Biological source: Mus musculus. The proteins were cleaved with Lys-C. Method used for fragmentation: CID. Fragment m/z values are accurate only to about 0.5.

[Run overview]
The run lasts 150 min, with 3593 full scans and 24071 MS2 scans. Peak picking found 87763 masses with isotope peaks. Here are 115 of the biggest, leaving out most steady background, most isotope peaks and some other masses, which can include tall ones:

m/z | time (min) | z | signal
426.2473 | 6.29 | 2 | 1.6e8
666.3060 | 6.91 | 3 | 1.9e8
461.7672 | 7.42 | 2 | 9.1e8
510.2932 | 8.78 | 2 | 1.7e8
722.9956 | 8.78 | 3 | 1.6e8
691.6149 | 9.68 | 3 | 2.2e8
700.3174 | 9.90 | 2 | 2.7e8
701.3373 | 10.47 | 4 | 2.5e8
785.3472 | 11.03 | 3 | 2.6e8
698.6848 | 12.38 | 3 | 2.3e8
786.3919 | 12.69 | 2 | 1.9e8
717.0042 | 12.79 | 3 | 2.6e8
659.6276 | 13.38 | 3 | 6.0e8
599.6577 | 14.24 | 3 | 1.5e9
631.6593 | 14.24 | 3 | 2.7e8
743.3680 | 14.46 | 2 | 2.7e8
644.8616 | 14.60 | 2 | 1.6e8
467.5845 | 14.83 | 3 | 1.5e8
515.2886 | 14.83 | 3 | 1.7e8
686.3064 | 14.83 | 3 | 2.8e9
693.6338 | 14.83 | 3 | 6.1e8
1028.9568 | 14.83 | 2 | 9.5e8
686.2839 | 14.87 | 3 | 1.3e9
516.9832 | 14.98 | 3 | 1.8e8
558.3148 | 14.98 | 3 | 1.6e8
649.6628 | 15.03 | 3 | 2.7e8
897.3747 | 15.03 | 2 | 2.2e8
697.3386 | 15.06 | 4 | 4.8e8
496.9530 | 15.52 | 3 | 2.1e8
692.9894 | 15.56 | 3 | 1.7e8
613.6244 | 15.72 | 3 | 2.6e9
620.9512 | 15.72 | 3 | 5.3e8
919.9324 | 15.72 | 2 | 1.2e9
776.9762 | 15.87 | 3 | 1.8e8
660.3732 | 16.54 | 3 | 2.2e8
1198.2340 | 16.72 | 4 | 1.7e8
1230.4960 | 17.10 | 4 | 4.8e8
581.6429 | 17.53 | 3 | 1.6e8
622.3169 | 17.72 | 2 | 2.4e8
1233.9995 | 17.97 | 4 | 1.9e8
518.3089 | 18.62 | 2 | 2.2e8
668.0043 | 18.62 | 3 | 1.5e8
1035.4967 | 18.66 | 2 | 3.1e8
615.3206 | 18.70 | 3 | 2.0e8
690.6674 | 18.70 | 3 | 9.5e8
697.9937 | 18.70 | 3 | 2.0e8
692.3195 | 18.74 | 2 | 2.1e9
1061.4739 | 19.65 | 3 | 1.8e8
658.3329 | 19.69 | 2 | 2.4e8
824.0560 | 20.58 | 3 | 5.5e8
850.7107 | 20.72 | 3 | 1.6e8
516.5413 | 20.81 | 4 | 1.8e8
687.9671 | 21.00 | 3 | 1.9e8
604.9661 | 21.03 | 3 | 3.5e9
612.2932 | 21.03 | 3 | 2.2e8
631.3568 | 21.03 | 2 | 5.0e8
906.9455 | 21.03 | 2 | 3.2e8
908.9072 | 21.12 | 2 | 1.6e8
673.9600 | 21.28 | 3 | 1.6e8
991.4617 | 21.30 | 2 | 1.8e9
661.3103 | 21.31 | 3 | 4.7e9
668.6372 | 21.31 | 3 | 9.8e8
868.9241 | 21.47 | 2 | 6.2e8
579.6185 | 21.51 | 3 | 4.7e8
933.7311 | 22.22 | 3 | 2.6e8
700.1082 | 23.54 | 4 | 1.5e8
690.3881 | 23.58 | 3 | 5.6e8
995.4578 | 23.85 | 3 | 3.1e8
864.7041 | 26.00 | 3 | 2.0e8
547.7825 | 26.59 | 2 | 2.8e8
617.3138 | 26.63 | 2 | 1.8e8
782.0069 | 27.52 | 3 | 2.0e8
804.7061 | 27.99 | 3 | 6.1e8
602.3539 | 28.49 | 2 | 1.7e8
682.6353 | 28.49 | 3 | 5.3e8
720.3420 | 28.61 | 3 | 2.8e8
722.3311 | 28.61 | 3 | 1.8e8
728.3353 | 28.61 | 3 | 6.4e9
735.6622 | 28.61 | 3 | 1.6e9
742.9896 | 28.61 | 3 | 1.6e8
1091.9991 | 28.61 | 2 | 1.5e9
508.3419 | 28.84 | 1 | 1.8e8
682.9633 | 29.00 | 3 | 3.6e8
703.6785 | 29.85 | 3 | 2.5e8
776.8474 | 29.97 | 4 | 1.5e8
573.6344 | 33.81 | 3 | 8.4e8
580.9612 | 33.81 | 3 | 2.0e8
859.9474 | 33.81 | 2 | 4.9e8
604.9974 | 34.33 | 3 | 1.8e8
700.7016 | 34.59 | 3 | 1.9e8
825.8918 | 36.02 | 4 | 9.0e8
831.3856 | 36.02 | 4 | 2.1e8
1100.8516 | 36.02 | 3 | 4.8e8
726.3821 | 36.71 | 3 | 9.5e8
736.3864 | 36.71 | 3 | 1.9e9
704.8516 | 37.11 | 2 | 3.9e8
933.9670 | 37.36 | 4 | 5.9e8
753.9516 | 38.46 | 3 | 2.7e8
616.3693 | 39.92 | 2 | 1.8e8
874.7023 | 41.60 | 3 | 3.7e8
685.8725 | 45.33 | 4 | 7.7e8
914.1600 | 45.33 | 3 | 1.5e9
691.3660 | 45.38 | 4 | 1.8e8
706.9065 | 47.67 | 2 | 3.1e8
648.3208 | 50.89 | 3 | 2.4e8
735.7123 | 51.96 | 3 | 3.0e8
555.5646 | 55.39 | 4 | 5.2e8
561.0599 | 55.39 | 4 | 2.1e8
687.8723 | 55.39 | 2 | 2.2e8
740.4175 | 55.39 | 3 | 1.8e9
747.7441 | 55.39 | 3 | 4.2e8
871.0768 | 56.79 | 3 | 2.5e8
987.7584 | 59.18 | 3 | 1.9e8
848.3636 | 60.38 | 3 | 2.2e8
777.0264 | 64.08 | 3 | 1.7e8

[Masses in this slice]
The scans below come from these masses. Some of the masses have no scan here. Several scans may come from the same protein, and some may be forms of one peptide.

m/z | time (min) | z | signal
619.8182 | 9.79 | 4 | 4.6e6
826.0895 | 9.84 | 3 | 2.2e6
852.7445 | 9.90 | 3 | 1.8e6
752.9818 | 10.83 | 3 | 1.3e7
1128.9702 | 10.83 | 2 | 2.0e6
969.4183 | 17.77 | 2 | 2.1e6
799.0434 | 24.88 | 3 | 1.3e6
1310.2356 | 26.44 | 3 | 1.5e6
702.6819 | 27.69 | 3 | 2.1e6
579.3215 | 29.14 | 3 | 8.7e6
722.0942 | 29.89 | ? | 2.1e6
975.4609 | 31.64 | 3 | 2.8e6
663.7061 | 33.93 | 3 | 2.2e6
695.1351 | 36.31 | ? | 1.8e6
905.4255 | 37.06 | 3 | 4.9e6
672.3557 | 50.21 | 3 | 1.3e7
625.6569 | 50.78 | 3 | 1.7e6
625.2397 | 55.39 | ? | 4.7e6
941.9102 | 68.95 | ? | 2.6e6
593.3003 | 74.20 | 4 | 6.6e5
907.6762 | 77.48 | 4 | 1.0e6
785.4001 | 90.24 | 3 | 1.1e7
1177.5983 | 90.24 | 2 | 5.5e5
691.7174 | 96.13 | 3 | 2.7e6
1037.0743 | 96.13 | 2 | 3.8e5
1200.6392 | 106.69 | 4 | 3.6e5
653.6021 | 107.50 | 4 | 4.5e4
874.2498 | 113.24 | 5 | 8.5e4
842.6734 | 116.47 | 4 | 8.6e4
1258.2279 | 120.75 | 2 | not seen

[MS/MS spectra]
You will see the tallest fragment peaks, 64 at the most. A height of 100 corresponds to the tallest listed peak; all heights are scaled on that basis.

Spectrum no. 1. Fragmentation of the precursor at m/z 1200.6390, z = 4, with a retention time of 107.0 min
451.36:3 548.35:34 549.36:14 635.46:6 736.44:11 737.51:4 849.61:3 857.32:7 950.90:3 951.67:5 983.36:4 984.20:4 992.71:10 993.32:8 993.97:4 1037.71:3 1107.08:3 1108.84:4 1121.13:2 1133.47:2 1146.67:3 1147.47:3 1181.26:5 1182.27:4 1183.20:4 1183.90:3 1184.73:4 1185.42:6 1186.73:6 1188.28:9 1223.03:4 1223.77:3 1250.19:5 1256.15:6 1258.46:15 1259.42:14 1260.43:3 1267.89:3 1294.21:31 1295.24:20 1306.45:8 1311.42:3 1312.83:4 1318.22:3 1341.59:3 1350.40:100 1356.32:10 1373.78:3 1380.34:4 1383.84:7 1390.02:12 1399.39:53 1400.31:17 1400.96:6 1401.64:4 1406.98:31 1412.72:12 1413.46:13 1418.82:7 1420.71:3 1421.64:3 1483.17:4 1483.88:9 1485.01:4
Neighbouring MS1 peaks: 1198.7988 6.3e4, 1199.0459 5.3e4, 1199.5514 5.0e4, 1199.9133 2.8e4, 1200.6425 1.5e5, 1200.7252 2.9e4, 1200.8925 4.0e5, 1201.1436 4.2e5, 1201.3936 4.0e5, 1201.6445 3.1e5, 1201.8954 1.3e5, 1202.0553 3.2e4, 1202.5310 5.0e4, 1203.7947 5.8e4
Identified fragments:
ion	m/z
y1	451.36
y2	548.35
y3	635.46
y4	736.44
y5	849.61
y7	1037.71
y25^2	1399.39
b21^2	1406.98
b12-H2O^2	992.71
y2 M+1	549.36
Proposed peptide: [+304.2071]-K[+304.2071]GEDLDFWLSTTPPPAAAPIPAPS[+79.9663]TEELAASTITSPK[+304.2071] (weak); else [+304.2071]-K[+304.2071]GEDLDFWLSTTPPPAAAPIPAPST[+79.9663]EELAASTITSPK[+304.2071] (very weak); else [+304.2071]-K[+304.2071]GEDLDFWLSTT[+79.9663]PPPAAAPIPAPSTEELAASTITSPK[+304.2071] (very weak); else [+304.2071]-K[+304.2071]GEDLDFWLSTTPPPAAAPIPAPSTEELAAS[+79.9663]TITSPK[+304.2071] (very weak)
Too few site-determining ions to place the modification firmly.
Source protein: AP-3 complex subunit delta-1 (Ap3d1, O54774)

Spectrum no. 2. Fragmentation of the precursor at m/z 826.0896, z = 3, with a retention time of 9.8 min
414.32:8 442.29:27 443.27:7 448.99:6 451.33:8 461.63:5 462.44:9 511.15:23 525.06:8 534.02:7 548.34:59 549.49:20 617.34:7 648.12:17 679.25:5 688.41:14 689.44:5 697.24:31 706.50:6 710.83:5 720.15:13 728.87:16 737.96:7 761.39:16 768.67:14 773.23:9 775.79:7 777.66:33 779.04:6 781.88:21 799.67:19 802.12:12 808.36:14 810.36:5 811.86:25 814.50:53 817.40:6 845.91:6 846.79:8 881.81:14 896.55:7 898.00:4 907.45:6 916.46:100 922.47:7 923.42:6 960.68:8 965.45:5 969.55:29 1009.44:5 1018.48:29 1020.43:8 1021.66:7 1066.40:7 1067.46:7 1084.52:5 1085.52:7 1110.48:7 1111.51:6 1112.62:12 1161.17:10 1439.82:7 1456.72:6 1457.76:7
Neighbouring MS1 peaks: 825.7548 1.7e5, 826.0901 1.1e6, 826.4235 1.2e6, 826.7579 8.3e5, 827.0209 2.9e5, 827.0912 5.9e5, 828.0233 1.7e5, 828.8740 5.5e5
Identified fragments:
ion	m/z
y1	451.33
y2	548.34
y5^2	462.44
y6	1020.43
y16^2	969.55
y17^2	1018.48
b1	442.29
b6	896.55
b6^2	448.99
b8	1084.52
b12	1456.72
b12^2	728.87
b13^2	777.66
y3-H3PO4	617.34
y4-H3PO4	688.41
y6-H3PO4	922.47
y8-H3PO4	1110.48
y12-H2O^2	781.88
y16-H2O^2	960.68
b8-NH3	1067.46
b12-H2O^2	720.15
a1	414.32
y6^2 or a2	511.15
y10-H3PO4^2 or y9^2	648.12
y10^2 or b4	697.24
b13-H2O^2 or b5	768.67
b15^2 or y14-H2O^2	881.81
b1 M+1	443.27
y2 M+1	549.49
y4-H3PO4 M+1	689.44
y8-H3PO4 M+1	1111.51
Proposed peptide: [+304.2071]-HPASAQSTPSSTPHAS[+79.9663]PK[+304.2071] (very strong)
Source protein: Putative monooxygenase p33MONOX (P33monox, Q9DBN4)

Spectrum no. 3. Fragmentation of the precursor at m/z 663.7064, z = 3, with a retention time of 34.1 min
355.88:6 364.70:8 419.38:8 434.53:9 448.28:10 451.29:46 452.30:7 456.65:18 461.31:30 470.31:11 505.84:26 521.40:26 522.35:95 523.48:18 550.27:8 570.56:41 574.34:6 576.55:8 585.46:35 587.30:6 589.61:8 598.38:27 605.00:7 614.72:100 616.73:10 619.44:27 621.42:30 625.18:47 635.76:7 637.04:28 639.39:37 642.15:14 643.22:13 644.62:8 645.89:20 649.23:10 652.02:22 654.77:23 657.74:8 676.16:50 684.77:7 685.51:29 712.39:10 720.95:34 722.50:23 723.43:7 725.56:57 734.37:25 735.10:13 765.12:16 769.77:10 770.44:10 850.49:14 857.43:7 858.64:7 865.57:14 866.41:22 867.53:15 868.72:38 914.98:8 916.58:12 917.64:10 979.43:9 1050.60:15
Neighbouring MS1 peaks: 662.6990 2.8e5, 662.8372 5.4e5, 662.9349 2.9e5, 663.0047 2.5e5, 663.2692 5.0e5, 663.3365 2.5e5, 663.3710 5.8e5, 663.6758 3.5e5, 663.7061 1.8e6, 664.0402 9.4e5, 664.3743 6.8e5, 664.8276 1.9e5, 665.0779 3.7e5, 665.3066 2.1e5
Identified fragments:
ion	m/z
y1	451.29
y2	522.35
y3	621.42
y4	722.50
y5	850.49
y6	979.43
y7	1050.60
y11^2	765.12
b1	461.31
b5^2	470.31
b6^2	505.84
b7^2	570.56
b9^2	684.77
b10^2	734.37
b4-H3PO4^2	364.70
b7-H3PO4^2	521.40
b8-H3PO4^2	585.46
b9-H3PO4^2	635.76
b10-H2O^2	725.56
b11-H3PO4^2	720.95
prec-H2O^3	657.74
y1 M+1	452.30
y2 M+1	523.48
y4 M+1	723.43
Proposed peptide: [+304.2071]-RPS[+79.9663]TIAEQTVAK[+304.2071] (weak); else [+304.2071]-RPST[+79.9663]IAEQTVAK[+304.2071] (weak)
Too few site-determining ions to place the modification firmly.
Source protein: Serine/threonine-protein kinase SIK2 (Sik2, Q8CFH6)

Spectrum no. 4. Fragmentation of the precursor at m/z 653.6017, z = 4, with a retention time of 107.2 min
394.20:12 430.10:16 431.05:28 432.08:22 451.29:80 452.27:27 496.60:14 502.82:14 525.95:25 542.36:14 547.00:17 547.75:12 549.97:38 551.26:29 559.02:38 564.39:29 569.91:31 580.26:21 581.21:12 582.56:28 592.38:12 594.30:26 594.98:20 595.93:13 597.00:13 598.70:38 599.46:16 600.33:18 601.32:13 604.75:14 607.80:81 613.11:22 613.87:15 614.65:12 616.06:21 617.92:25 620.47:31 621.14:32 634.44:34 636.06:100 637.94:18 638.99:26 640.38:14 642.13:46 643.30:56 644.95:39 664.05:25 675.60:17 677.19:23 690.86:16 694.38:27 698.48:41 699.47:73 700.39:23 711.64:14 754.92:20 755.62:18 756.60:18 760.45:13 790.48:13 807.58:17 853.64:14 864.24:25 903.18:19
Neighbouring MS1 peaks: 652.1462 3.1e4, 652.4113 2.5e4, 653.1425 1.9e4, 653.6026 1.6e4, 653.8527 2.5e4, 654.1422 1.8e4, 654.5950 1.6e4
Identified fragments:
ion	m/z
y1	451.29
y2	580.26
y3	694.38
y4	807.58
y9^2	664.05
y10^2	699.47
y13^2	864.24
b9^2	643.30
b11^2	760.45
b14^2	903.18
b9-H3PO4^2	594.30
b9-H2O^2	634.44
b11-H3PO4^2	711.64
y1 M+1	452.27
Proposed peptide: [+304.2071]-TIS[+79.9663]AQDTLAYATALLNEK[+304.2071] (weak); else [+304.2071]-T[+79.9663]ISAQDTLAYATALLNEK[+304.2071] (very weak); else [+304.2071]-TISAQDT[+79.9663]LAYATALLNEK[+304.2071] (very weak)
Too few site-determining ions to place the modification firmly.
Source protein: Ubiquitin carboxyl-terminal hydrolase 24 (Usp24, B1AY13)

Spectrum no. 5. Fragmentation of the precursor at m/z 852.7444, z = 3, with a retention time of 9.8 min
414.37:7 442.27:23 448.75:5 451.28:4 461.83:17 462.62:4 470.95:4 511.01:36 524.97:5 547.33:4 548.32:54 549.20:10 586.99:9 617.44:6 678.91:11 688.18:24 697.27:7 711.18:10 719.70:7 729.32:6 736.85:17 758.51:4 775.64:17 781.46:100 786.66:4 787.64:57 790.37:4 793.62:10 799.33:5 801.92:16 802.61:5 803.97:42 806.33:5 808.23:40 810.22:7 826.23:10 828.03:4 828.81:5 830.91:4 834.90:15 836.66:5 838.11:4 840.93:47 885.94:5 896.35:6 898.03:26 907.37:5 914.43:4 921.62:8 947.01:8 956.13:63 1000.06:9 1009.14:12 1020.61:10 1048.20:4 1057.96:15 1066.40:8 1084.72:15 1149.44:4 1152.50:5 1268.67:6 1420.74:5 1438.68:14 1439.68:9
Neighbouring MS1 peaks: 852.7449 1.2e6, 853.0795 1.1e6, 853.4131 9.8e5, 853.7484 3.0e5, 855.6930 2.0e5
Identified fragments:
ion	m/z
y1	451.28
y2	548.32
y6	1020.61
y6^2	511.01
y10^2	736.85
y11^2	787.64
y12^2	830.91
y17^2	1057.96
b1	442.27
b6	896.35
b6^2	448.75
b8	1084.72
b10	1268.67
y3-H3PO4	617.44
y6-H3PO4^2	461.83
y17-H3PO4^2	1009.14
b12-H3PO4	1438.68
b13-H2O^2	808.23
b16-H3PO4^2	956.13
a1	414.37
y9^2 or y10-H3PO4^2	688.18
b15^2 or y14-H2O^2	921.62
y2 M+1	549.20
b12-H3PO4 M+1	1439.68
Proposed peptide: [+304.2071]-HPASAQSTPSST[+79.9663]PHAS[+79.9663]PK[+304.2071] (weak); else [+304.2071]-HPASAQSTPS[+79.9663]STPHAS[+79.9663]PK[+304.2071] (very weak); else [+304.2071]-HPASAQSTPSS[+79.9663]TPHAS[+79.9663]PK[+304.2071] (very weak)
Too few site-determining ions to place the modification firmly.
Source protein: Putative monooxygenase p33MONOX (P33monox, Q9DBN4)

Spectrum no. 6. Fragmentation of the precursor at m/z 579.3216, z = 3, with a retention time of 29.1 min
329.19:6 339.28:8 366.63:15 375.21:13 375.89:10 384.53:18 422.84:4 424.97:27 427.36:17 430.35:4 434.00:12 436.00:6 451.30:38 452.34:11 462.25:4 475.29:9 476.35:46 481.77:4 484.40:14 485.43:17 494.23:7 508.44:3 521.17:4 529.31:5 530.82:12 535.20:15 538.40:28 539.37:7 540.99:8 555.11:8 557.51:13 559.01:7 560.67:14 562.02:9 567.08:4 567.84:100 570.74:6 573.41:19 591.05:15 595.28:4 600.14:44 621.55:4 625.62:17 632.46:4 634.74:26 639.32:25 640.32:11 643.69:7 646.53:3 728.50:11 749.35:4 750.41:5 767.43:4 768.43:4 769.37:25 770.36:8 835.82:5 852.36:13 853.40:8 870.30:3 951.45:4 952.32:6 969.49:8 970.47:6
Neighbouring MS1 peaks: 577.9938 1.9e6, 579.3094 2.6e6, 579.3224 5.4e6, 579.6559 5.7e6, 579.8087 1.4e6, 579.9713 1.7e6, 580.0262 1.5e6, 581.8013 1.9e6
Identified fragments:
ion	m/z
y1	451.30
y2	538.40
y3	639.32
y4	767.43
y5^2	434.00
y6^2	484.40
b4	769.37
b5	870.30
b6	969.49
b6^2	485.43
b8^2	600.14
y4-NH3	750.41
b5-H2O	852.36
b6-H2O^2	476.35
b8-H2O^2	591.05
prec-H2O^3	573.41
y1 M+1	452.34
y2 M+1	539.37
y3 M+1	640.32
b4 M+1	770.36
b5-H2O M+1	853.40
b6 M+1	970.47
Proposed peptide: [+304.2071]-SS[+79.9663]PITVQTSK[+304.2071] (strong); else [+304.2071]-S[+79.9663]SPITVQTSK[+304.2071] (very weak)
Too few site-determining ions to place the modification firmly.
Source protein: Integrator complex subunit 12 (Ints12, Q9D168)

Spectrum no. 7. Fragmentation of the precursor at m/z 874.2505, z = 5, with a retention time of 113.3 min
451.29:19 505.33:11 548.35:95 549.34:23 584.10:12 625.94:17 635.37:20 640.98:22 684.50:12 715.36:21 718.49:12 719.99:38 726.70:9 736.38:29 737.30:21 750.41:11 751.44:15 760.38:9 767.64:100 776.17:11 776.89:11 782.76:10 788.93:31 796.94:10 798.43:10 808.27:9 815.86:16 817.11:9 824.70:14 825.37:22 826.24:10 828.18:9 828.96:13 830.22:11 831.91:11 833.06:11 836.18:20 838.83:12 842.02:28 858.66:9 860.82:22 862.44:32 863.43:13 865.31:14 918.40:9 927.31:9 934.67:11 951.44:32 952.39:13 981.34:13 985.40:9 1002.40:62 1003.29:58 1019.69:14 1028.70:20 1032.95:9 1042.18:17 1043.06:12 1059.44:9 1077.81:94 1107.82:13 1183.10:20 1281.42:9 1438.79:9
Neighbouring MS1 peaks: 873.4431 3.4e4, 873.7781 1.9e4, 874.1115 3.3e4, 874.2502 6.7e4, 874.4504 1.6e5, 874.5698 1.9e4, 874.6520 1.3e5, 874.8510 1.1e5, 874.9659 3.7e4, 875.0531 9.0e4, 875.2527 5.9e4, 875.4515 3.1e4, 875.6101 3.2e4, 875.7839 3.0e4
Identified fragments:
ion	m/z
y1	451.29
y2	548.35
y3	635.37
y4	736.38
y17^2	1002.40
y18^2	1059.44
y19^2	1107.82
b6	981.34
y2 M+1	549.34
Proposed peptide: [+304.2071]-GEDLDFWLSTT[+79.9663]PPPAAAPIPAPSTEELAASTITSPK[+304.2071] (weak); else [+304.2071]-GEDLDFWLS[+79.9663]TTPPPAAAPIPAPSTEELAASTITSPK[+304.2071] (very weak); else [+304.2071]-GEDLDFWLST[+79.9663]TPPPAAAPIPAPSTEELAASTITSPK[+304.2071] (very weak); else [+304.2071]-GEDLDFWLSTTPPPAAAPIPAPSTEELAASTITS[+79.9663]PK[+304.2071] (very weak)
Too few site-determining ions to place the modification firmly.
Source protein: AP-3 complex subunit delta-1 (Ap3d1, O54774)

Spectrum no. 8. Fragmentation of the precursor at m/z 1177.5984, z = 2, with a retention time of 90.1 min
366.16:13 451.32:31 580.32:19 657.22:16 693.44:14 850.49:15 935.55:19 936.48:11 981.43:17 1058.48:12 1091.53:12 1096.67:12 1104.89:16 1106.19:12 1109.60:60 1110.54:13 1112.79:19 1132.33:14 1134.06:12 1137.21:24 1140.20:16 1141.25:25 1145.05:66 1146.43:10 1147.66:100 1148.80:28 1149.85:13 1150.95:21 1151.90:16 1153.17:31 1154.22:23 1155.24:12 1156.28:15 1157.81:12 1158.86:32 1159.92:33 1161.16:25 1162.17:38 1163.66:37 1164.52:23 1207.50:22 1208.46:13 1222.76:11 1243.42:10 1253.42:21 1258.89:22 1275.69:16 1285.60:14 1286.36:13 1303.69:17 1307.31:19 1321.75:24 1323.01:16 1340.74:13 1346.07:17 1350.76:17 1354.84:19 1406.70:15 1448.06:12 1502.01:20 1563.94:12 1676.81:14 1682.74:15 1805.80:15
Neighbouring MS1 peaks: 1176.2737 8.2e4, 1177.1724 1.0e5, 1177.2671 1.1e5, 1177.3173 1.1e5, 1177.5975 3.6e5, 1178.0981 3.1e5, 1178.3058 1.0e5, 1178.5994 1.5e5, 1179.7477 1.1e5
Identified fragments:
ion	m/z
y1	451.32
y2	580.32
y3	693.44
y5	935.55
y7	1147.66
y8	1275.69
y9	1406.70
y11	1682.74
b7	1207.50
b5-H3PO4	850.49
b6-H3PO4	981.43
b7-H3PO4	1109.60
b9-H3PO4	1321.75
b11-H3PO4	1563.94
b12-H3PO4	1676.81
b13-H3PO4	1805.80
y5 M+1	936.48
b7-H3PO4 M+1	1110.54
y7 M+1	1148.80
b7 M+1	1208.46
Proposed peptide: [+304.2071]-S[+79.9663]LSFEMQPDELLEK[+304.2071] (moderate); else [+304.2071]-SLS[+79.9663]FEMQPDELLEK[+304.2071] (very weak)
Too few site-determining ions to place the modification firmly.
Source protein: Influenza virus NS1A-binding protein homolog (Ivns1abp, Q920Q8)

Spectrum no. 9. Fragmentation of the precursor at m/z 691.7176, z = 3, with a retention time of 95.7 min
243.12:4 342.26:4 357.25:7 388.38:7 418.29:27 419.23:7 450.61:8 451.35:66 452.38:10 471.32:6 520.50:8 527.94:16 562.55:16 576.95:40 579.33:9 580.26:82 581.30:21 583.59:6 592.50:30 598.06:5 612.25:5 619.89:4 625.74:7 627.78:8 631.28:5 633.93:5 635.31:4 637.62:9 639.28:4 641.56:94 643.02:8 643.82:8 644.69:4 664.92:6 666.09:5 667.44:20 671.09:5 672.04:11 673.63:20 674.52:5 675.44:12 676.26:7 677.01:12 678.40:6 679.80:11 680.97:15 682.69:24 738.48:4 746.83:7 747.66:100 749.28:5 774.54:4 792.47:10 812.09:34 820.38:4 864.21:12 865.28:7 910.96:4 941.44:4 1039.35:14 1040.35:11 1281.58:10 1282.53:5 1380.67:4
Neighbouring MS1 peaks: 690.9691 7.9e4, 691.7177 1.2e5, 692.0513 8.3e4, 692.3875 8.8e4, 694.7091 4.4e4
Identified fragments:
ion	m/z
y1	451.35
y2	580.26
y4	792.47
b1	418.29
b6	1039.35
b6^2	520.50
b7^2	576.95
b8	1281.58
b8^2	641.56
b9	1380.67
b10^2	747.66
b11^2	812.09
y3-H2O	675.44
y4-H2O	774.54
b6-H3PO4	941.44
b6-H3PO4^2	471.32
b7-H3PO4^2	527.94
b8-H3PO4^2	592.50
b10-H2O^2	738.48
b1 M+1	419.23
y1 M+1	452.38
y2 M+1	581.30
b6 M+1	1040.35
Proposed peptide: [+304.2071]-IPS[+79.9663]LDELEVIEK[+304.2071] (very strong)
Source protein: Sodium-dependent neutral amino acid transporter B(0)AT1 (Slc6a19, Q9D687)

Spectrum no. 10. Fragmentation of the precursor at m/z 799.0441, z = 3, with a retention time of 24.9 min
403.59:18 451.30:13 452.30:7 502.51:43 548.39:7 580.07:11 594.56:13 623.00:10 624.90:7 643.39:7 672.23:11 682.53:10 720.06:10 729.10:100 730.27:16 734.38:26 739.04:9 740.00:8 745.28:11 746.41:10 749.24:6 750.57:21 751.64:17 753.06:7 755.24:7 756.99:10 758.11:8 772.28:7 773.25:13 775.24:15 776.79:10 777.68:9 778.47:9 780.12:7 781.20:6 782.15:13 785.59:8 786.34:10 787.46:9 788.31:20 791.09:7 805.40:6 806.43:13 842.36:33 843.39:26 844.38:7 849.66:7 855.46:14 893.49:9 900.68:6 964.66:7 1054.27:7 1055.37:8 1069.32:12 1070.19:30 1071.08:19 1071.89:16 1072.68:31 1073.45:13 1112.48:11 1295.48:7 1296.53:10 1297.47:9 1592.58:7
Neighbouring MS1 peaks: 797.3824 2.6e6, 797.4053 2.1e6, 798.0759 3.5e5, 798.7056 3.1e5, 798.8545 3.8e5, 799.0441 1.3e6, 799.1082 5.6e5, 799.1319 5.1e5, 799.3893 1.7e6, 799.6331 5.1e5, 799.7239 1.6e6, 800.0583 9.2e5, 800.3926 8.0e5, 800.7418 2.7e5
Identified fragments:
ion	m/z
y1	451.30
y4	805.40
b8^2	624.90
b9^2	682.53
b10^2	739.04
Proposed peptide: [+304.2071]-TSST[+79.9663]NEDEDLNPEQK[+304.2071] (very weak); else [+304.2071]-TS[+79.9663]STNEDEDLNPEQK[+304.2071] (very weak); else [+304.2071]-TSS[+79.9663]TNEDEDLNPEQK[+304.2071] (very weak); else [+304.2071]-T[+79.9663]SSTNEDEDLNPEQK[+304.2071] (very weak)
Too few site-determining ions to place the modification firmly.
Source protein: Transcription factor 12 (Tcf12, Q61286), if the peptide is right

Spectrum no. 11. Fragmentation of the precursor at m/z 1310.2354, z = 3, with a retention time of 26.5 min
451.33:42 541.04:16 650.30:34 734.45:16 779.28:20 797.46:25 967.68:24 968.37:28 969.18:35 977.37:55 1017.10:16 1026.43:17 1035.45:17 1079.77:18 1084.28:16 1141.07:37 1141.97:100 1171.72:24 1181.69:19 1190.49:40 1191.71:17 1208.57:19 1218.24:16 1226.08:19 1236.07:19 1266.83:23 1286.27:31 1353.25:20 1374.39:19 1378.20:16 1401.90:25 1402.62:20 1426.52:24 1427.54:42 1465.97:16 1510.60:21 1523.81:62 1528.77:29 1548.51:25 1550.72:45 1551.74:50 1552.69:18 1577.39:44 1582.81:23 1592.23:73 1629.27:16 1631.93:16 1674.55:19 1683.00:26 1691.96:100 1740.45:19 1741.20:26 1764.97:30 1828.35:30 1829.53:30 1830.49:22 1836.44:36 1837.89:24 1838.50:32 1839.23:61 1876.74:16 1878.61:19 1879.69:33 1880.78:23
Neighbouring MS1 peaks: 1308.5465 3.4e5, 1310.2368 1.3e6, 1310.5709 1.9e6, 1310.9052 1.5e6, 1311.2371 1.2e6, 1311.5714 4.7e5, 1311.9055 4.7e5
Identified fragments:
ion	m/z
y1	451.33
y6^2	541.04
y9^2	734.45
y11	1691.96
b3	650.30
b4	779.28
b11	1550.72
y11-H3PO4^2	797.46
y14-H2O^2	1017.10
y16-H3PO4^2	1084.28
y17-H3PO4^2	1141.07
b24-H2O^2	1551.74
y21^2 or y22-H3PO4^2	1426.52
Proposed peptide: [+304.2071]-TEDESLVENNDNVDETEGS[+79.9663]EEEDRENDK[+304.2071] (moderate); else [+304.2071]-TEDESLVENNDNVDET[+79.9663]EGSEEEDRENDK[+304.2071] (very weak)
Too few site-determining ions to place the modification firmly.
Source protein: a variant or close relative of Nuclear autoantigenic sperm protein (Nasp, Q99MD9)

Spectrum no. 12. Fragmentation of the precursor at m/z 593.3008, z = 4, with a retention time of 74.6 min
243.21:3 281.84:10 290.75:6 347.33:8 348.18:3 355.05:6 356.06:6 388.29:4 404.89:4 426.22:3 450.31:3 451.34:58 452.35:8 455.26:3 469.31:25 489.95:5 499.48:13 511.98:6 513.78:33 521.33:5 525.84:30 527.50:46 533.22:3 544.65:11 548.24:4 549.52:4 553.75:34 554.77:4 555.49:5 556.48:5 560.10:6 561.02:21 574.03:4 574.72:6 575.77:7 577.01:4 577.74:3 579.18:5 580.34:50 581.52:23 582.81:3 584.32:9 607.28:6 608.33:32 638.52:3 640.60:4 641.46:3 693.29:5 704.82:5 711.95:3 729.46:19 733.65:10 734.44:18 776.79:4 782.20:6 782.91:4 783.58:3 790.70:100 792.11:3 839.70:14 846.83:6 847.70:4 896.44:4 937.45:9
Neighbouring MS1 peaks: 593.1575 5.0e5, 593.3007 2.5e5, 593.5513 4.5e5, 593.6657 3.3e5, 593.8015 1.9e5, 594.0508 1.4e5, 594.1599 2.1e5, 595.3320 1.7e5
Identified fragments:
ion	m/z
y1	451.34
y2	580.34
y3^2	347.33
y6^2	525.84
y8^2	638.52
y9^2	711.95
b11^2	839.70
b6-H3PO4^2	499.48
b10-H3PO4^2	733.65
b11-H3PO4^2	790.70
y1 M+1	452.35
y2 M+1	581.52
Proposed peptide: [+304.2071]-SLS[+79.9663]FEM[+15.9949]QPDELLEK[+304.2071] (moderate); else [+304.2071]-S[+79.9663]LSFEM[+15.9949]QPDELLEK[+304.2071] (very weak)
Too few site-determining ions to place the modification firmly.
Source protein: Influenza virus NS1A-binding protein homolog (Ivns1abp, Q920Q8)

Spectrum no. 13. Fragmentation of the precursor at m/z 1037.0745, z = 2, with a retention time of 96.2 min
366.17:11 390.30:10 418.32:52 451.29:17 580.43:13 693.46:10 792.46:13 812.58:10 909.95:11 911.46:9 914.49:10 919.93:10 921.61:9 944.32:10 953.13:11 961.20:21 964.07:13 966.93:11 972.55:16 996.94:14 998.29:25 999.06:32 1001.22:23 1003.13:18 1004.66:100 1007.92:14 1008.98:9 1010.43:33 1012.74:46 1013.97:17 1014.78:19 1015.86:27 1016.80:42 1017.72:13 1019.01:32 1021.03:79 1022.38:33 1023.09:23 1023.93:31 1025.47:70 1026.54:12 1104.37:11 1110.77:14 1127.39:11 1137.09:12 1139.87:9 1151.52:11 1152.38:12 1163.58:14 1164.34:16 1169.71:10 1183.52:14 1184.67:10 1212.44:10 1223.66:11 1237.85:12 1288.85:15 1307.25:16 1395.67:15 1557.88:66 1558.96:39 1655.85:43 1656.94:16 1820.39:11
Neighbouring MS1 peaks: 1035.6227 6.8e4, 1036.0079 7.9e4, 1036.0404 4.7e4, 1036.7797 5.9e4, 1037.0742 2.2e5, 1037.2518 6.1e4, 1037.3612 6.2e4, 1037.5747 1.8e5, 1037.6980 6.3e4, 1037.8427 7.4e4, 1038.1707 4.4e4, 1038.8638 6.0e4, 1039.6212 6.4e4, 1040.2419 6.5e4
The same neutral mass as scan 9, in a different charge state. Shared peaks include scan 9's b1, y1, y2 and y4.
Identified fragments:
ion	m/z
y1	451.29
y2	580.43
y3	693.46
y4	792.46
y5	921.61
y7	1163.58
y11	1655.85
b1	418.32
y11-H3PO4	1557.88
b5-H3PO4	812.58
b8-H3PO4	1183.52
b10-H3PO4	1395.67
a1	390.30
b8-H3PO4 M+1	1184.67
y11 M+1	1656.94
Proposed peptide: [+304.2071]-IPS[+79.9663]LDELEVIEK[+304.2071] (very strong)
Source protein: Sodium-dependent neutral amino acid transporter B(0)AT1 (Slc6a19, Q9D687)

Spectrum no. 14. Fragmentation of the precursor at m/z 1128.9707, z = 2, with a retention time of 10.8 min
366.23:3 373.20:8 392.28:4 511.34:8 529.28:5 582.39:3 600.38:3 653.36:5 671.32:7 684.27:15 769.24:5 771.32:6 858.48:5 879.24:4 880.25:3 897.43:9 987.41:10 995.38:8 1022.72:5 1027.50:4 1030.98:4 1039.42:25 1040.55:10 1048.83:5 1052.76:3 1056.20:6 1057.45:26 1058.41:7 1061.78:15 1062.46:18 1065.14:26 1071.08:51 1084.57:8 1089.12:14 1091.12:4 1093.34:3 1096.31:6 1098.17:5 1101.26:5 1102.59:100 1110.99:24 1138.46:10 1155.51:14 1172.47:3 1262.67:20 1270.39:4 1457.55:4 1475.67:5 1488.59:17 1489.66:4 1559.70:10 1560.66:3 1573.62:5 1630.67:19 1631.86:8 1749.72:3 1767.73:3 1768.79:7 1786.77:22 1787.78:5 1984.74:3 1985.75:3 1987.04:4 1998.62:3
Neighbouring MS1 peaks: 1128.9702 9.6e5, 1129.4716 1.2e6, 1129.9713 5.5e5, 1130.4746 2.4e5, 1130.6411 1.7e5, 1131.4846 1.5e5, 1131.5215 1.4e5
Identified fragments:
ion	m/z
y3	373.20
y7	769.24
y9	995.38
y10	1155.51
y11	1270.39
y14	1573.62
b1	392.28
b3	684.27
b4	771.32
b5	858.48
b6	987.41
b7	1102.59
b8	1262.67
b10	1488.59
b11	1559.70
b12	1630.67
y5-H3PO4	529.28
y6-H3PO4	600.38
y7-H3PO4	671.32
y9-H3PO4	897.43
y10-H3PO4	1057.45
y10-NH3	1138.46
y11-H3PO4	1172.47
y14-H3PO4	1475.67
y16-H3PO4	1767.73
b7-H2O	1084.57
b14-H3PO4	1786.77
b16-H3PO4	1984.74
y10-H3PO4 M+1	1058.41
b10 M+1	1489.66
b11 M+1	1560.66
b12 M+1	1631.86
b14-H3PO4 M+1	1787.78
b16-H3PO4 M+1	1985.75
Proposed peptide: [+304.2071]-SYESSEDC[+57.0215]PEAASS[+79.9663]PTR (strong); else [+304.2071]-SYESSEDC[+57.0215]PEAAS[+79.9663]SPTR (very weak)
Too few site-determining ions to place the modification firmly.
Source protein: RNA demethylase ALKBH5 (Alkbh5, Q3TSG4)

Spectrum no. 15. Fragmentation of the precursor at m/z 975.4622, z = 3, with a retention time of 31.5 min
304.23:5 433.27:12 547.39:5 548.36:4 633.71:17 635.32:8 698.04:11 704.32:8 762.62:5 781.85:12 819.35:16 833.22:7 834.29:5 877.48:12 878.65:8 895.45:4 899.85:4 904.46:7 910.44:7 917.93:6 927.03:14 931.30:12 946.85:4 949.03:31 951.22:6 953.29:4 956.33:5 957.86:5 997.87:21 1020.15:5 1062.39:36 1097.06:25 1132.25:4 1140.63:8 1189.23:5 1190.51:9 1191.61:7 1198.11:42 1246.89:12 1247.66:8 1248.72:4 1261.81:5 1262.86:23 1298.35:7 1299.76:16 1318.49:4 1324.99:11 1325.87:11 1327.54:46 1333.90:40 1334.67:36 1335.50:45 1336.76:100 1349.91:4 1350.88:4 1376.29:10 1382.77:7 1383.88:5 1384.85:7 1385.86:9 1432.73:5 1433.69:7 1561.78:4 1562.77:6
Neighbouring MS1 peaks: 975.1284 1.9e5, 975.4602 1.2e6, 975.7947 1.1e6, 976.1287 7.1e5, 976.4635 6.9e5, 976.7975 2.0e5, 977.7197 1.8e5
Identified fragments:
ion	m/z
y2	304.23
y3	433.27
y5	635.32
y7	931.30
b3	547.39
b6	877.48
b9	1190.51
b11	1432.73
b12	1561.78
b12^2	781.85
b13^2	997.87
b14^2	1062.39
b16^2	1189.23
b17^2	1246.89
y6-H3PO4	704.32
y7-H3PO4	833.22
y8-H3PO4^2	633.71
y9-H3PO4^2	698.04
y10-H3PO4^2	762.62
y11-H3PO4^2	819.35
y16-H3PO4^2 or b15-H3PO4^2	1097.06
y7-H3PO4 M+1	834.29
b6 M+1	878.65
b9 M+1	1191.61
Proposed peptide: [+304.2071]-GGQSNEALELEEK[+304.2071]ES[+79.9663]SDEER (moderate); else [+304.2071]-GGQSNEALELEEK[+304.2071]ESS[+79.9663]DEER (very weak)
Too few site-determining ions to place the modification firmly.
Source protein: Small integral membrane protein 24 (Smim24, Q0VG18)

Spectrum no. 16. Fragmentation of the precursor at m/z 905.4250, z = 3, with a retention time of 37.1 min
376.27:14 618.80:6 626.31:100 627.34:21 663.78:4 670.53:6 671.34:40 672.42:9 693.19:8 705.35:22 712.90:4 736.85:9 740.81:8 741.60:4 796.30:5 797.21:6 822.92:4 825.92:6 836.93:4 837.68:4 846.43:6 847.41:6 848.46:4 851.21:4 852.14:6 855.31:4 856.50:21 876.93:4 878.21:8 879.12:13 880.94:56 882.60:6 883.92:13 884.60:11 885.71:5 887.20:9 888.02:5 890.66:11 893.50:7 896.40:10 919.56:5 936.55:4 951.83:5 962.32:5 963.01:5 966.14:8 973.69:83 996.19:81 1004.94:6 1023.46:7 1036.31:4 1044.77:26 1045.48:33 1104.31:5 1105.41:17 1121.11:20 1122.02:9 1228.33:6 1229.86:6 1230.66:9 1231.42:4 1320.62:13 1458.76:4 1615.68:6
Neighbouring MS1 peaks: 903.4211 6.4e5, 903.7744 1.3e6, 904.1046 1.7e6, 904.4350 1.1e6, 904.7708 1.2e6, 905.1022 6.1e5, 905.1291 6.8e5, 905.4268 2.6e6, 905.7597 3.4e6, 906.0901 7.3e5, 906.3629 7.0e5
Identified fragments: -
Proposed peptide: none found

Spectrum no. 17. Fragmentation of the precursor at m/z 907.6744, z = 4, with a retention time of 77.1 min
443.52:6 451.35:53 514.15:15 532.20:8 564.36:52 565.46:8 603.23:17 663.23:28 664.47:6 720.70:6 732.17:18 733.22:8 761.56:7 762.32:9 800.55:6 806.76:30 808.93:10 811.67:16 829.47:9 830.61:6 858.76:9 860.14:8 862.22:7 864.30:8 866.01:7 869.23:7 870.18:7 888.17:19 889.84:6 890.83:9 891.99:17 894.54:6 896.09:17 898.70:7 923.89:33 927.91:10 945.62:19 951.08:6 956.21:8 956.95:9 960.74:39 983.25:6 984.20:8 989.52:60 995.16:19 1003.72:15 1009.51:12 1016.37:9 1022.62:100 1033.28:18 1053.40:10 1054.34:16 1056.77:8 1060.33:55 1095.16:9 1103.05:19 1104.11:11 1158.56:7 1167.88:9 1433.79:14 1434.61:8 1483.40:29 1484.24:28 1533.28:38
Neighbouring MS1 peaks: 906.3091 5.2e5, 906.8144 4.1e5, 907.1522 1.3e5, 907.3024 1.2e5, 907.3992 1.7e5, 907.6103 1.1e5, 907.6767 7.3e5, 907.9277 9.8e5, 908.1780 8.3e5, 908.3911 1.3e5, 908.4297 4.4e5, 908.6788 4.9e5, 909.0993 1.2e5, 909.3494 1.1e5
Identified fragments:
ion	m/z
y1	451.35
y2	564.36
y3	663.23
y4	762.32
y19^3	806.76
y20^3	862.22
y26^3	1056.77
b5	532.20
b6	603.23
b7	732.17
b8	860.14
b22^3	811.67
b26^2	1433.79
b27^2	1483.40
b5-H2O	514.15
b22-H3PO4^2	1167.88
y22^3 or b26-H3PO4^3	923.89
b28-H3PO4^3 or b27^3	989.52
a10 or b28-H2O^3	1016.37
y2 M+1	565.46
b7 M+1	733.22
Proposed peptide: [+42.0106]-MEASAAEQPSS[+79.9663]PPPPLGDHC[+57.0215]IHDGDFVVLK[+304.2071] (strong)
Source protein: tRNA (adenine(58)-N(1))-methyltransferase non-catalytic subunit TRM6 (Trmt6, Q8CE96)

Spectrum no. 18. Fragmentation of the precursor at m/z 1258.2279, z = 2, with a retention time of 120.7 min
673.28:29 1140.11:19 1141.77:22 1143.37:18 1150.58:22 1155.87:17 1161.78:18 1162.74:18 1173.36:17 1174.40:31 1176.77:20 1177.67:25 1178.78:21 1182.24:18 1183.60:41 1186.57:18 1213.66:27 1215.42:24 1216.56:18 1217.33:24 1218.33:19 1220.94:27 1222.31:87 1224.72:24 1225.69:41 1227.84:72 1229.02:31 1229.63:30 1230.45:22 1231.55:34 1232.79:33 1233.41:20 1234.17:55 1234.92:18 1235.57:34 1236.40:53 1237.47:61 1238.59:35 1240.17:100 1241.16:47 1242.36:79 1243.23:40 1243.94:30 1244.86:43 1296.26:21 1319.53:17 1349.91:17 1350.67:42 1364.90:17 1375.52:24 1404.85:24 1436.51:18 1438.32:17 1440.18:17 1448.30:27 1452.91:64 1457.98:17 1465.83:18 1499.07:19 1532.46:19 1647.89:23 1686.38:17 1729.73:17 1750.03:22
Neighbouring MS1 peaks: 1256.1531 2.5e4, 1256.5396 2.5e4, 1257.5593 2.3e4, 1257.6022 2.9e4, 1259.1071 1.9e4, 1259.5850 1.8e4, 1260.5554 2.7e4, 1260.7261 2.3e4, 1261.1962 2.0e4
Identified fragments: -
Proposed peptide: no peptide assigned

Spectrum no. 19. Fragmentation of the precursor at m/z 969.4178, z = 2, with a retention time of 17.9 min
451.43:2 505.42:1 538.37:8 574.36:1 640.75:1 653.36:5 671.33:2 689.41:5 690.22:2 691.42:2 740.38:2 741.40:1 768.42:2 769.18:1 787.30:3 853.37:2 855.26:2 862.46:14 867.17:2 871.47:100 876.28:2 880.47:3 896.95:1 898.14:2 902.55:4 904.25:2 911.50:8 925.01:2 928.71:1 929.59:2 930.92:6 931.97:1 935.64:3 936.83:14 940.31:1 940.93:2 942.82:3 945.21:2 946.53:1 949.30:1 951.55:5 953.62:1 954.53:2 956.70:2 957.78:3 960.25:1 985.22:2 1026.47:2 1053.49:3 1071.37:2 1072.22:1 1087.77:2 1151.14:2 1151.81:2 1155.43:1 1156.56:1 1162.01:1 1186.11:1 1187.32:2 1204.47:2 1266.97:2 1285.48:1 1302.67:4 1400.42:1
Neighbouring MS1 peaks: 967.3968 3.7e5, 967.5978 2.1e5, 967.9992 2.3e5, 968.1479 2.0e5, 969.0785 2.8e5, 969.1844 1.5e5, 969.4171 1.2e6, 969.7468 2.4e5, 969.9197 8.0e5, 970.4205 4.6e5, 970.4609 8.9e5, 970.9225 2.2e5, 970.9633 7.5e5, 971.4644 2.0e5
Identified fragments:
ion	m/z
y1	451.43
y2	538.37
y3	653.36
b4	787.30
y7-H3PO4	1053.49
b3-H3PO4	574.36
b4-H3PO4	689.41
b9-H3PO4	1302.67
b4-H3PO4 M+1	690.22
Proposed peptide: [+304.2071]-SLS[+79.9663]DS[+79.9663]ESDDSK[+304.2071] (moderate); else [+304.2071]-S[+79.9663]LSDS[+79.9663]ESDDSK[+304.2071] (very weak); else [+304.2071]-SLS[+79.9663]DSES[+79.9663]DDSK[+304.2071] (very weak)
Too few site-determining ions to place the modification firmly.
Source protein: Chromobox protein homolog 3 (Cbx3, P23198)

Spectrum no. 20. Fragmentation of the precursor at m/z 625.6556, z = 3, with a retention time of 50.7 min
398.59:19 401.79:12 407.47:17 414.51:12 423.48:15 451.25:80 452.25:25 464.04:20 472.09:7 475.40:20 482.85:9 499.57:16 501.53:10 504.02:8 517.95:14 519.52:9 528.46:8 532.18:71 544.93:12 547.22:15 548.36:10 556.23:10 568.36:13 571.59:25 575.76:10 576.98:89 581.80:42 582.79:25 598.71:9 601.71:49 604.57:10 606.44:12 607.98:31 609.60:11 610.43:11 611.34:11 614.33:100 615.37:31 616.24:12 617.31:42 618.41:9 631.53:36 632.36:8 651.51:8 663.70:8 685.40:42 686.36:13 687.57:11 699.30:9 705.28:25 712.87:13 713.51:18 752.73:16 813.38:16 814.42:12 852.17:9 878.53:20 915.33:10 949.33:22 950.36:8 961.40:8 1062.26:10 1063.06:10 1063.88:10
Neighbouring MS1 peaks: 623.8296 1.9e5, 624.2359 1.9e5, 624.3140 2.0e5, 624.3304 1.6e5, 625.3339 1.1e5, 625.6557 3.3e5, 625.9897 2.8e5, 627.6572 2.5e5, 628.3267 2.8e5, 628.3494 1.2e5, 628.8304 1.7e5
Identified fragments:
ion	m/z
y1	451.25
y2	614.33
y3	685.40
y4	813.38
y8^2	601.71
b6	949.33
b6^2	475.40
b7^2	532.18
b9^2	631.53
b10^2	712.87
b7-H3PO4^2	482.85
y1 M+1	452.25
y2 M+1	615.37
y3 M+1	686.36
b6 M+1	950.36
Proposed peptide: [+304.2071]-SDS[+79.9663]GFAIQAYK[+304.2071] (weak); else [+304.2071]-S[+79.9663]DSGFAIQAYK[+304.2071] (weak)
Too few site-determining ions to place the modification firmly.
Source protein: Putative monooxygenase p33MONOX (P33monox, Q9DBN4)

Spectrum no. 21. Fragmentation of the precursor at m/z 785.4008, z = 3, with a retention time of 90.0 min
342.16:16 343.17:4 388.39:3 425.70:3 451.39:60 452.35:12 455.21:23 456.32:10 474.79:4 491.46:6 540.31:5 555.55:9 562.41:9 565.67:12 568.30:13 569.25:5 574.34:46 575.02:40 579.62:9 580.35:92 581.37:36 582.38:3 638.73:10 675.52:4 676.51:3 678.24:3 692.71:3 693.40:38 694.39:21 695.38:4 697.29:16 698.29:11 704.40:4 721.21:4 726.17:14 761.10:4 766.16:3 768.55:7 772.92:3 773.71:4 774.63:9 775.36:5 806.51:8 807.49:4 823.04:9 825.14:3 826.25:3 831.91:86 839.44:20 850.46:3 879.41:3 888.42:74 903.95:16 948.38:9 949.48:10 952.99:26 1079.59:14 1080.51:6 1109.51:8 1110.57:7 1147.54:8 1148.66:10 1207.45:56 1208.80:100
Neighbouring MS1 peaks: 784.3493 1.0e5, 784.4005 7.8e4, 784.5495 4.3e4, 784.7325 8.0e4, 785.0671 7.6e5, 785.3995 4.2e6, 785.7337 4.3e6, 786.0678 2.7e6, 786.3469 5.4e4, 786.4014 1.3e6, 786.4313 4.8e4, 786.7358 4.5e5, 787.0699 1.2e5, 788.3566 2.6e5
Identified fragments:
ion	m/z
y1	451.39
y2	580.35
y3	693.40
y4	806.51
y7	1147.54
y8^2	638.73
y10^2	768.55
b5	948.38
b6	1079.59
b7	1207.45
b10^2	774.63
y2-H2O	562.41
y3-H2O	675.52
b5-H3PO4	850.46
b7-H3PO4	1109.51
b7-H3PO4^2	555.55
b10-H3PO4^2	726.17
y7^2 or b3-H3PO4	574.34
y1 M+1	452.35
y2 M+1	581.37
y3 M+1	694.39
y4 M+1	807.49
b6 M+1	1080.51
b7-H3PO4 M+1	1110.57
Proposed peptide: [+304.2071]-SLS[+79.9663]FEMQPDELLEK[+304.2071] (moderate); else [+304.2071]-S[+79.9663]LSFEMQPDELLEK[+304.2071] (very weak)
Too few site-determining ions to place the modification firmly.
Source protein: Influenza virus NS1A-binding protein homolog (Ivns1abp, Q920Q8)

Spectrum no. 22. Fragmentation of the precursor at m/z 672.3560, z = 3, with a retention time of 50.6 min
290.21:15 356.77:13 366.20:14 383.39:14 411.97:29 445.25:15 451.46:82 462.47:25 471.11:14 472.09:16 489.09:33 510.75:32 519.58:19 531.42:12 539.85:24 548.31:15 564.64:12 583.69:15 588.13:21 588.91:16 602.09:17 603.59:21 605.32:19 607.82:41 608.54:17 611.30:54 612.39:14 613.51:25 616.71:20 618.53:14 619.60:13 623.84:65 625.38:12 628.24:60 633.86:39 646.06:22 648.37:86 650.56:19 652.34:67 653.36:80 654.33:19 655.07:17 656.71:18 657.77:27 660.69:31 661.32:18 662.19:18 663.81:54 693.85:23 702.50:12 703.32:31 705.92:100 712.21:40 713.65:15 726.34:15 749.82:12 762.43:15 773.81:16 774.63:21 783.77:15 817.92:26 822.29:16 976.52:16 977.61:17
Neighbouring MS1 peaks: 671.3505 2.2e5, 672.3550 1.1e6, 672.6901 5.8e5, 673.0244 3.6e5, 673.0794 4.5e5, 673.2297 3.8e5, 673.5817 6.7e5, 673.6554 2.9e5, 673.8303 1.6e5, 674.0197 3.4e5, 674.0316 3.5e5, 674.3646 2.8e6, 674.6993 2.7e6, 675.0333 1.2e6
Identified fragments:
ion	m/z
y1	451.46
y2	611.30
y3	712.21
y10^2	661.32
b2	531.42
b9^2	616.71
b10^2	652.34
b11^2	703.32
b7-H3PO4	976.52
b7-H3PO4^2	489.09
b9-H2O^2	607.82
b10-H3PO4^2	603.59
y11-H3PO4^2 or b11-H2O^2	693.85
y2 M+1	612.39
Proposed peptide: [+304.2071]-IIYGGS[+79.9663]VTGATC[+57.0215]K[+304.2071] (moderate); else [+304.2071]-IIYGGSVT[+79.9663]GATC[+57.0215]K[+304.2071] (very weak)
Too few site-determining ions to place the modification firmly.
Source protein: Triosephosphate isomerase (Tpi1, P17751)

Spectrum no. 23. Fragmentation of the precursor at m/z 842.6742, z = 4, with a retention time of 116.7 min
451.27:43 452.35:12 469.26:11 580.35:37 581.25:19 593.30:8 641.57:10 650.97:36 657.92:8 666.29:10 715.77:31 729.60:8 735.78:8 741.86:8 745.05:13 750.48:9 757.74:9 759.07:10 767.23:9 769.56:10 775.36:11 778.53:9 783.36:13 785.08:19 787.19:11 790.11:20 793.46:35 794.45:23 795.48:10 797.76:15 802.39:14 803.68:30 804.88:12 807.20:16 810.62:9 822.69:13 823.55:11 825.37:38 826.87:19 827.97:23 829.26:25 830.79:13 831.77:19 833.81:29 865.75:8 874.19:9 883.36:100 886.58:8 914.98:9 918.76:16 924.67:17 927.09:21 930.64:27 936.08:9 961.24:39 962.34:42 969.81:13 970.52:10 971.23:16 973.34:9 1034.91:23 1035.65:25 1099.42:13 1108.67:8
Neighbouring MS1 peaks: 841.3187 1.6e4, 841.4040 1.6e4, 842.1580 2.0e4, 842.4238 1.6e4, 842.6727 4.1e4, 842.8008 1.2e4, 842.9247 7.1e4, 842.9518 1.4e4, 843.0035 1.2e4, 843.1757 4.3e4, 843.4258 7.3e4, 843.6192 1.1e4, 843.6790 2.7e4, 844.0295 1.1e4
Identified fragments:
ion	m/z
y1	451.27
y2	580.35
y4	807.20
y13^2	883.36
b6	961.24
b18^2	1108.67
b12-H2O^2	793.46
b17^2 or y16^2	1034.91
y1 M+1	452.35
Proposed peptide: [+304.2071]-SS[+79.9663]SLSDPLEESSPIAAIFDTENLEK[+304.2071] (very weak); else [+304.2071]-SSS[+79.9663]LSDPLEESSPIAAIFDTENLEK[+304.2071] (very weak); else [+304.2071]-SSSLS[+79.9663]DPLEESSPIAAIFDTENLEK[+304.2071] (very weak); else [+304.2071]-S[+79.9663]SSLSDPLEESSPIAAIFDTENLEK[+304.2071] (very weak)
Too few site-determining ions to place the modification firmly.
Source protein: Desmoplakin (Dsp, E9Q557), if the peptide is right

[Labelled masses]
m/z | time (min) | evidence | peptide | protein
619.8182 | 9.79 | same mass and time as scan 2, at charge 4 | [+304.2071]-HPASAQSTPSSTPHAS[+79.9663]PK[+304.2071] | P33monox
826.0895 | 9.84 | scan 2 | [+304.2071]-HPASAQSTPSSTPHAS[+79.9663]PK[+304.2071] | P33monox
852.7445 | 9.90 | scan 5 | [+304.2071]-HPASAQSTPSST[+79.9663]PHAS[+79.9663]PK[+304.2071] (site uncertain) | P33monox
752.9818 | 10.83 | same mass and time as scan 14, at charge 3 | [+304.2071]-SYESSEDC[+57.0215]PEAASS[+79.9663]PTR (site uncertain) | Alkbh5
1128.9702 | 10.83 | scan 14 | [+304.2071]-SYESSEDC[+57.0215]PEAASS[+79.9663]PTR (site uncertain) | Alkbh5
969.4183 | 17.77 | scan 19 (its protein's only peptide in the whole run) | [+304.2071]-SLS[+79.9663]DS[+79.9663]ESDDSK[+304.2071] (site uncertain) | Cbx3 (rests on one peptide)
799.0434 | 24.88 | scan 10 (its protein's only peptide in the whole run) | [+304.2071]-TSST[+79.9663]NEDEDLNPEQK[+304.2071] (only a guess) | Tcf12, if the peptide is right (rests on one peptide)
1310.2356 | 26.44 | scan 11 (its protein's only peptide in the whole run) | [+304.2071]-TEDESLVENNDNVDETEGS[+79.9663]EEEDRENDK[+304.2071] (site uncertain) | a variant or close relative of Nasp (rests on one peptide)
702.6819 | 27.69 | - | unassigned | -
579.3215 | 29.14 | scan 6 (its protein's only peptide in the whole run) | [+304.2071]-SS[+79.9663]PITVQTSK[+304.2071] (site uncertain) | Ints12 (rests on one peptide)
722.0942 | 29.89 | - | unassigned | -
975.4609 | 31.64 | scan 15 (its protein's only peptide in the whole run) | [+304.2071]-GGQSNEALELEEK[+304.2071]ES[+79.9663]SDEER (site uncertain) | Smim24 (rests on one peptide)
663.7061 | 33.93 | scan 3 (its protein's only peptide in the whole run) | [+304.2071]-RPS[+79.9663]TIAEQTVAK[+304.2071] (site uncertain) | Sik2 (rests on one peptide)
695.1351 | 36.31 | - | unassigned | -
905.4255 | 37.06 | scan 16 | unassigned | -
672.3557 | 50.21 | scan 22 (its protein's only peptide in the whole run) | [+304.2071]-IIYGGS[+79.9663]VTGATC[+57.0215]K[+304.2071] (site uncertain) | Tpi1 (rests on one peptide)
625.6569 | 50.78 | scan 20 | [+304.2071]-SDS[+79.9663]GFAIQAYK[+304.2071] (site uncertain) | P33monox
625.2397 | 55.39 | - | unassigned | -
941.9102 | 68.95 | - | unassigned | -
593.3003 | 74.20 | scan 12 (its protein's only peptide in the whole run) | [+304.2071]-SLS[+79.9663]FEM[+15.9949]QPDELLEK[+304.2071] (site uncertain) | Ivns1abp (rests on one peptide)
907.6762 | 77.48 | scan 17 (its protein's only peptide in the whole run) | [+42.0106]-MEASAAEQPSS[+79.9663]PPPPLGDHC[+57.0215]IHDGDFVVLK[+304.2071] | Trmt6 (rests on one peptide)
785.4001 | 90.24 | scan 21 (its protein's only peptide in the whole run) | [+304.2071]-SLS[+79.9663]FEMQPDELLEK[+304.2071] (site uncertain) | Ivns1abp (rests on one peptide)
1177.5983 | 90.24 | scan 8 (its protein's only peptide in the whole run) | [+304.2071]-S[+79.9663]LSFEMQPDELLEK[+304.2071] (site uncertain) | Ivns1abp (rests on one peptide)
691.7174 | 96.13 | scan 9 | [+304.2071]-IPS[+79.9663]LDELEVIEK[+304.2071] | Slc6a19
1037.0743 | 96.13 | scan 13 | [+304.2071]-IPS[+79.9663]LDELEVIEK[+304.2071] | Slc6a19
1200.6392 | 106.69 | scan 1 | [+304.2071]-K[+304.2071]GEDLDFWLSTTPPPAAAPIPAPS[+79.9663]TEELAASTITSPK[+304.2071] (site uncertain) | Ap3d1
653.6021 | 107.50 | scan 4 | [+304.2071]-TIS[+79.9663]AQDTLAYATALLNEK[+304.2071] (site uncertain) | Usp24
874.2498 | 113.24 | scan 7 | [+304.2071]-GEDLDFWLSTT[+79.9663]PPPAAAPIPAPSTEELAASTITSPK[+304.2071] (site uncertain) | Ap3d1
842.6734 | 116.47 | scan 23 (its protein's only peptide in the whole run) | [+304.2071]-SS[+79.9663]SLSDPLEESSPIAAIFDTENLEK[+304.2071] (only a guess) | Dsp, if the peptide is right (rests on one peptide)
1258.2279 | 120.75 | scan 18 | unassigned | -

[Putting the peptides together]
- Scans 1 and 7: 2 peptides of AP-3 complex subunit delta-1 (Ap3d1, O54774). These scans cover residues 859-895 of its 1199 residues.
- Scans 2, 5 and 20: 2 peptides of Putative monooxygenase p33MONOX (P33monox, Q9DBN4). These scans cover residues 168-185 and 233-243 of its 303 residues.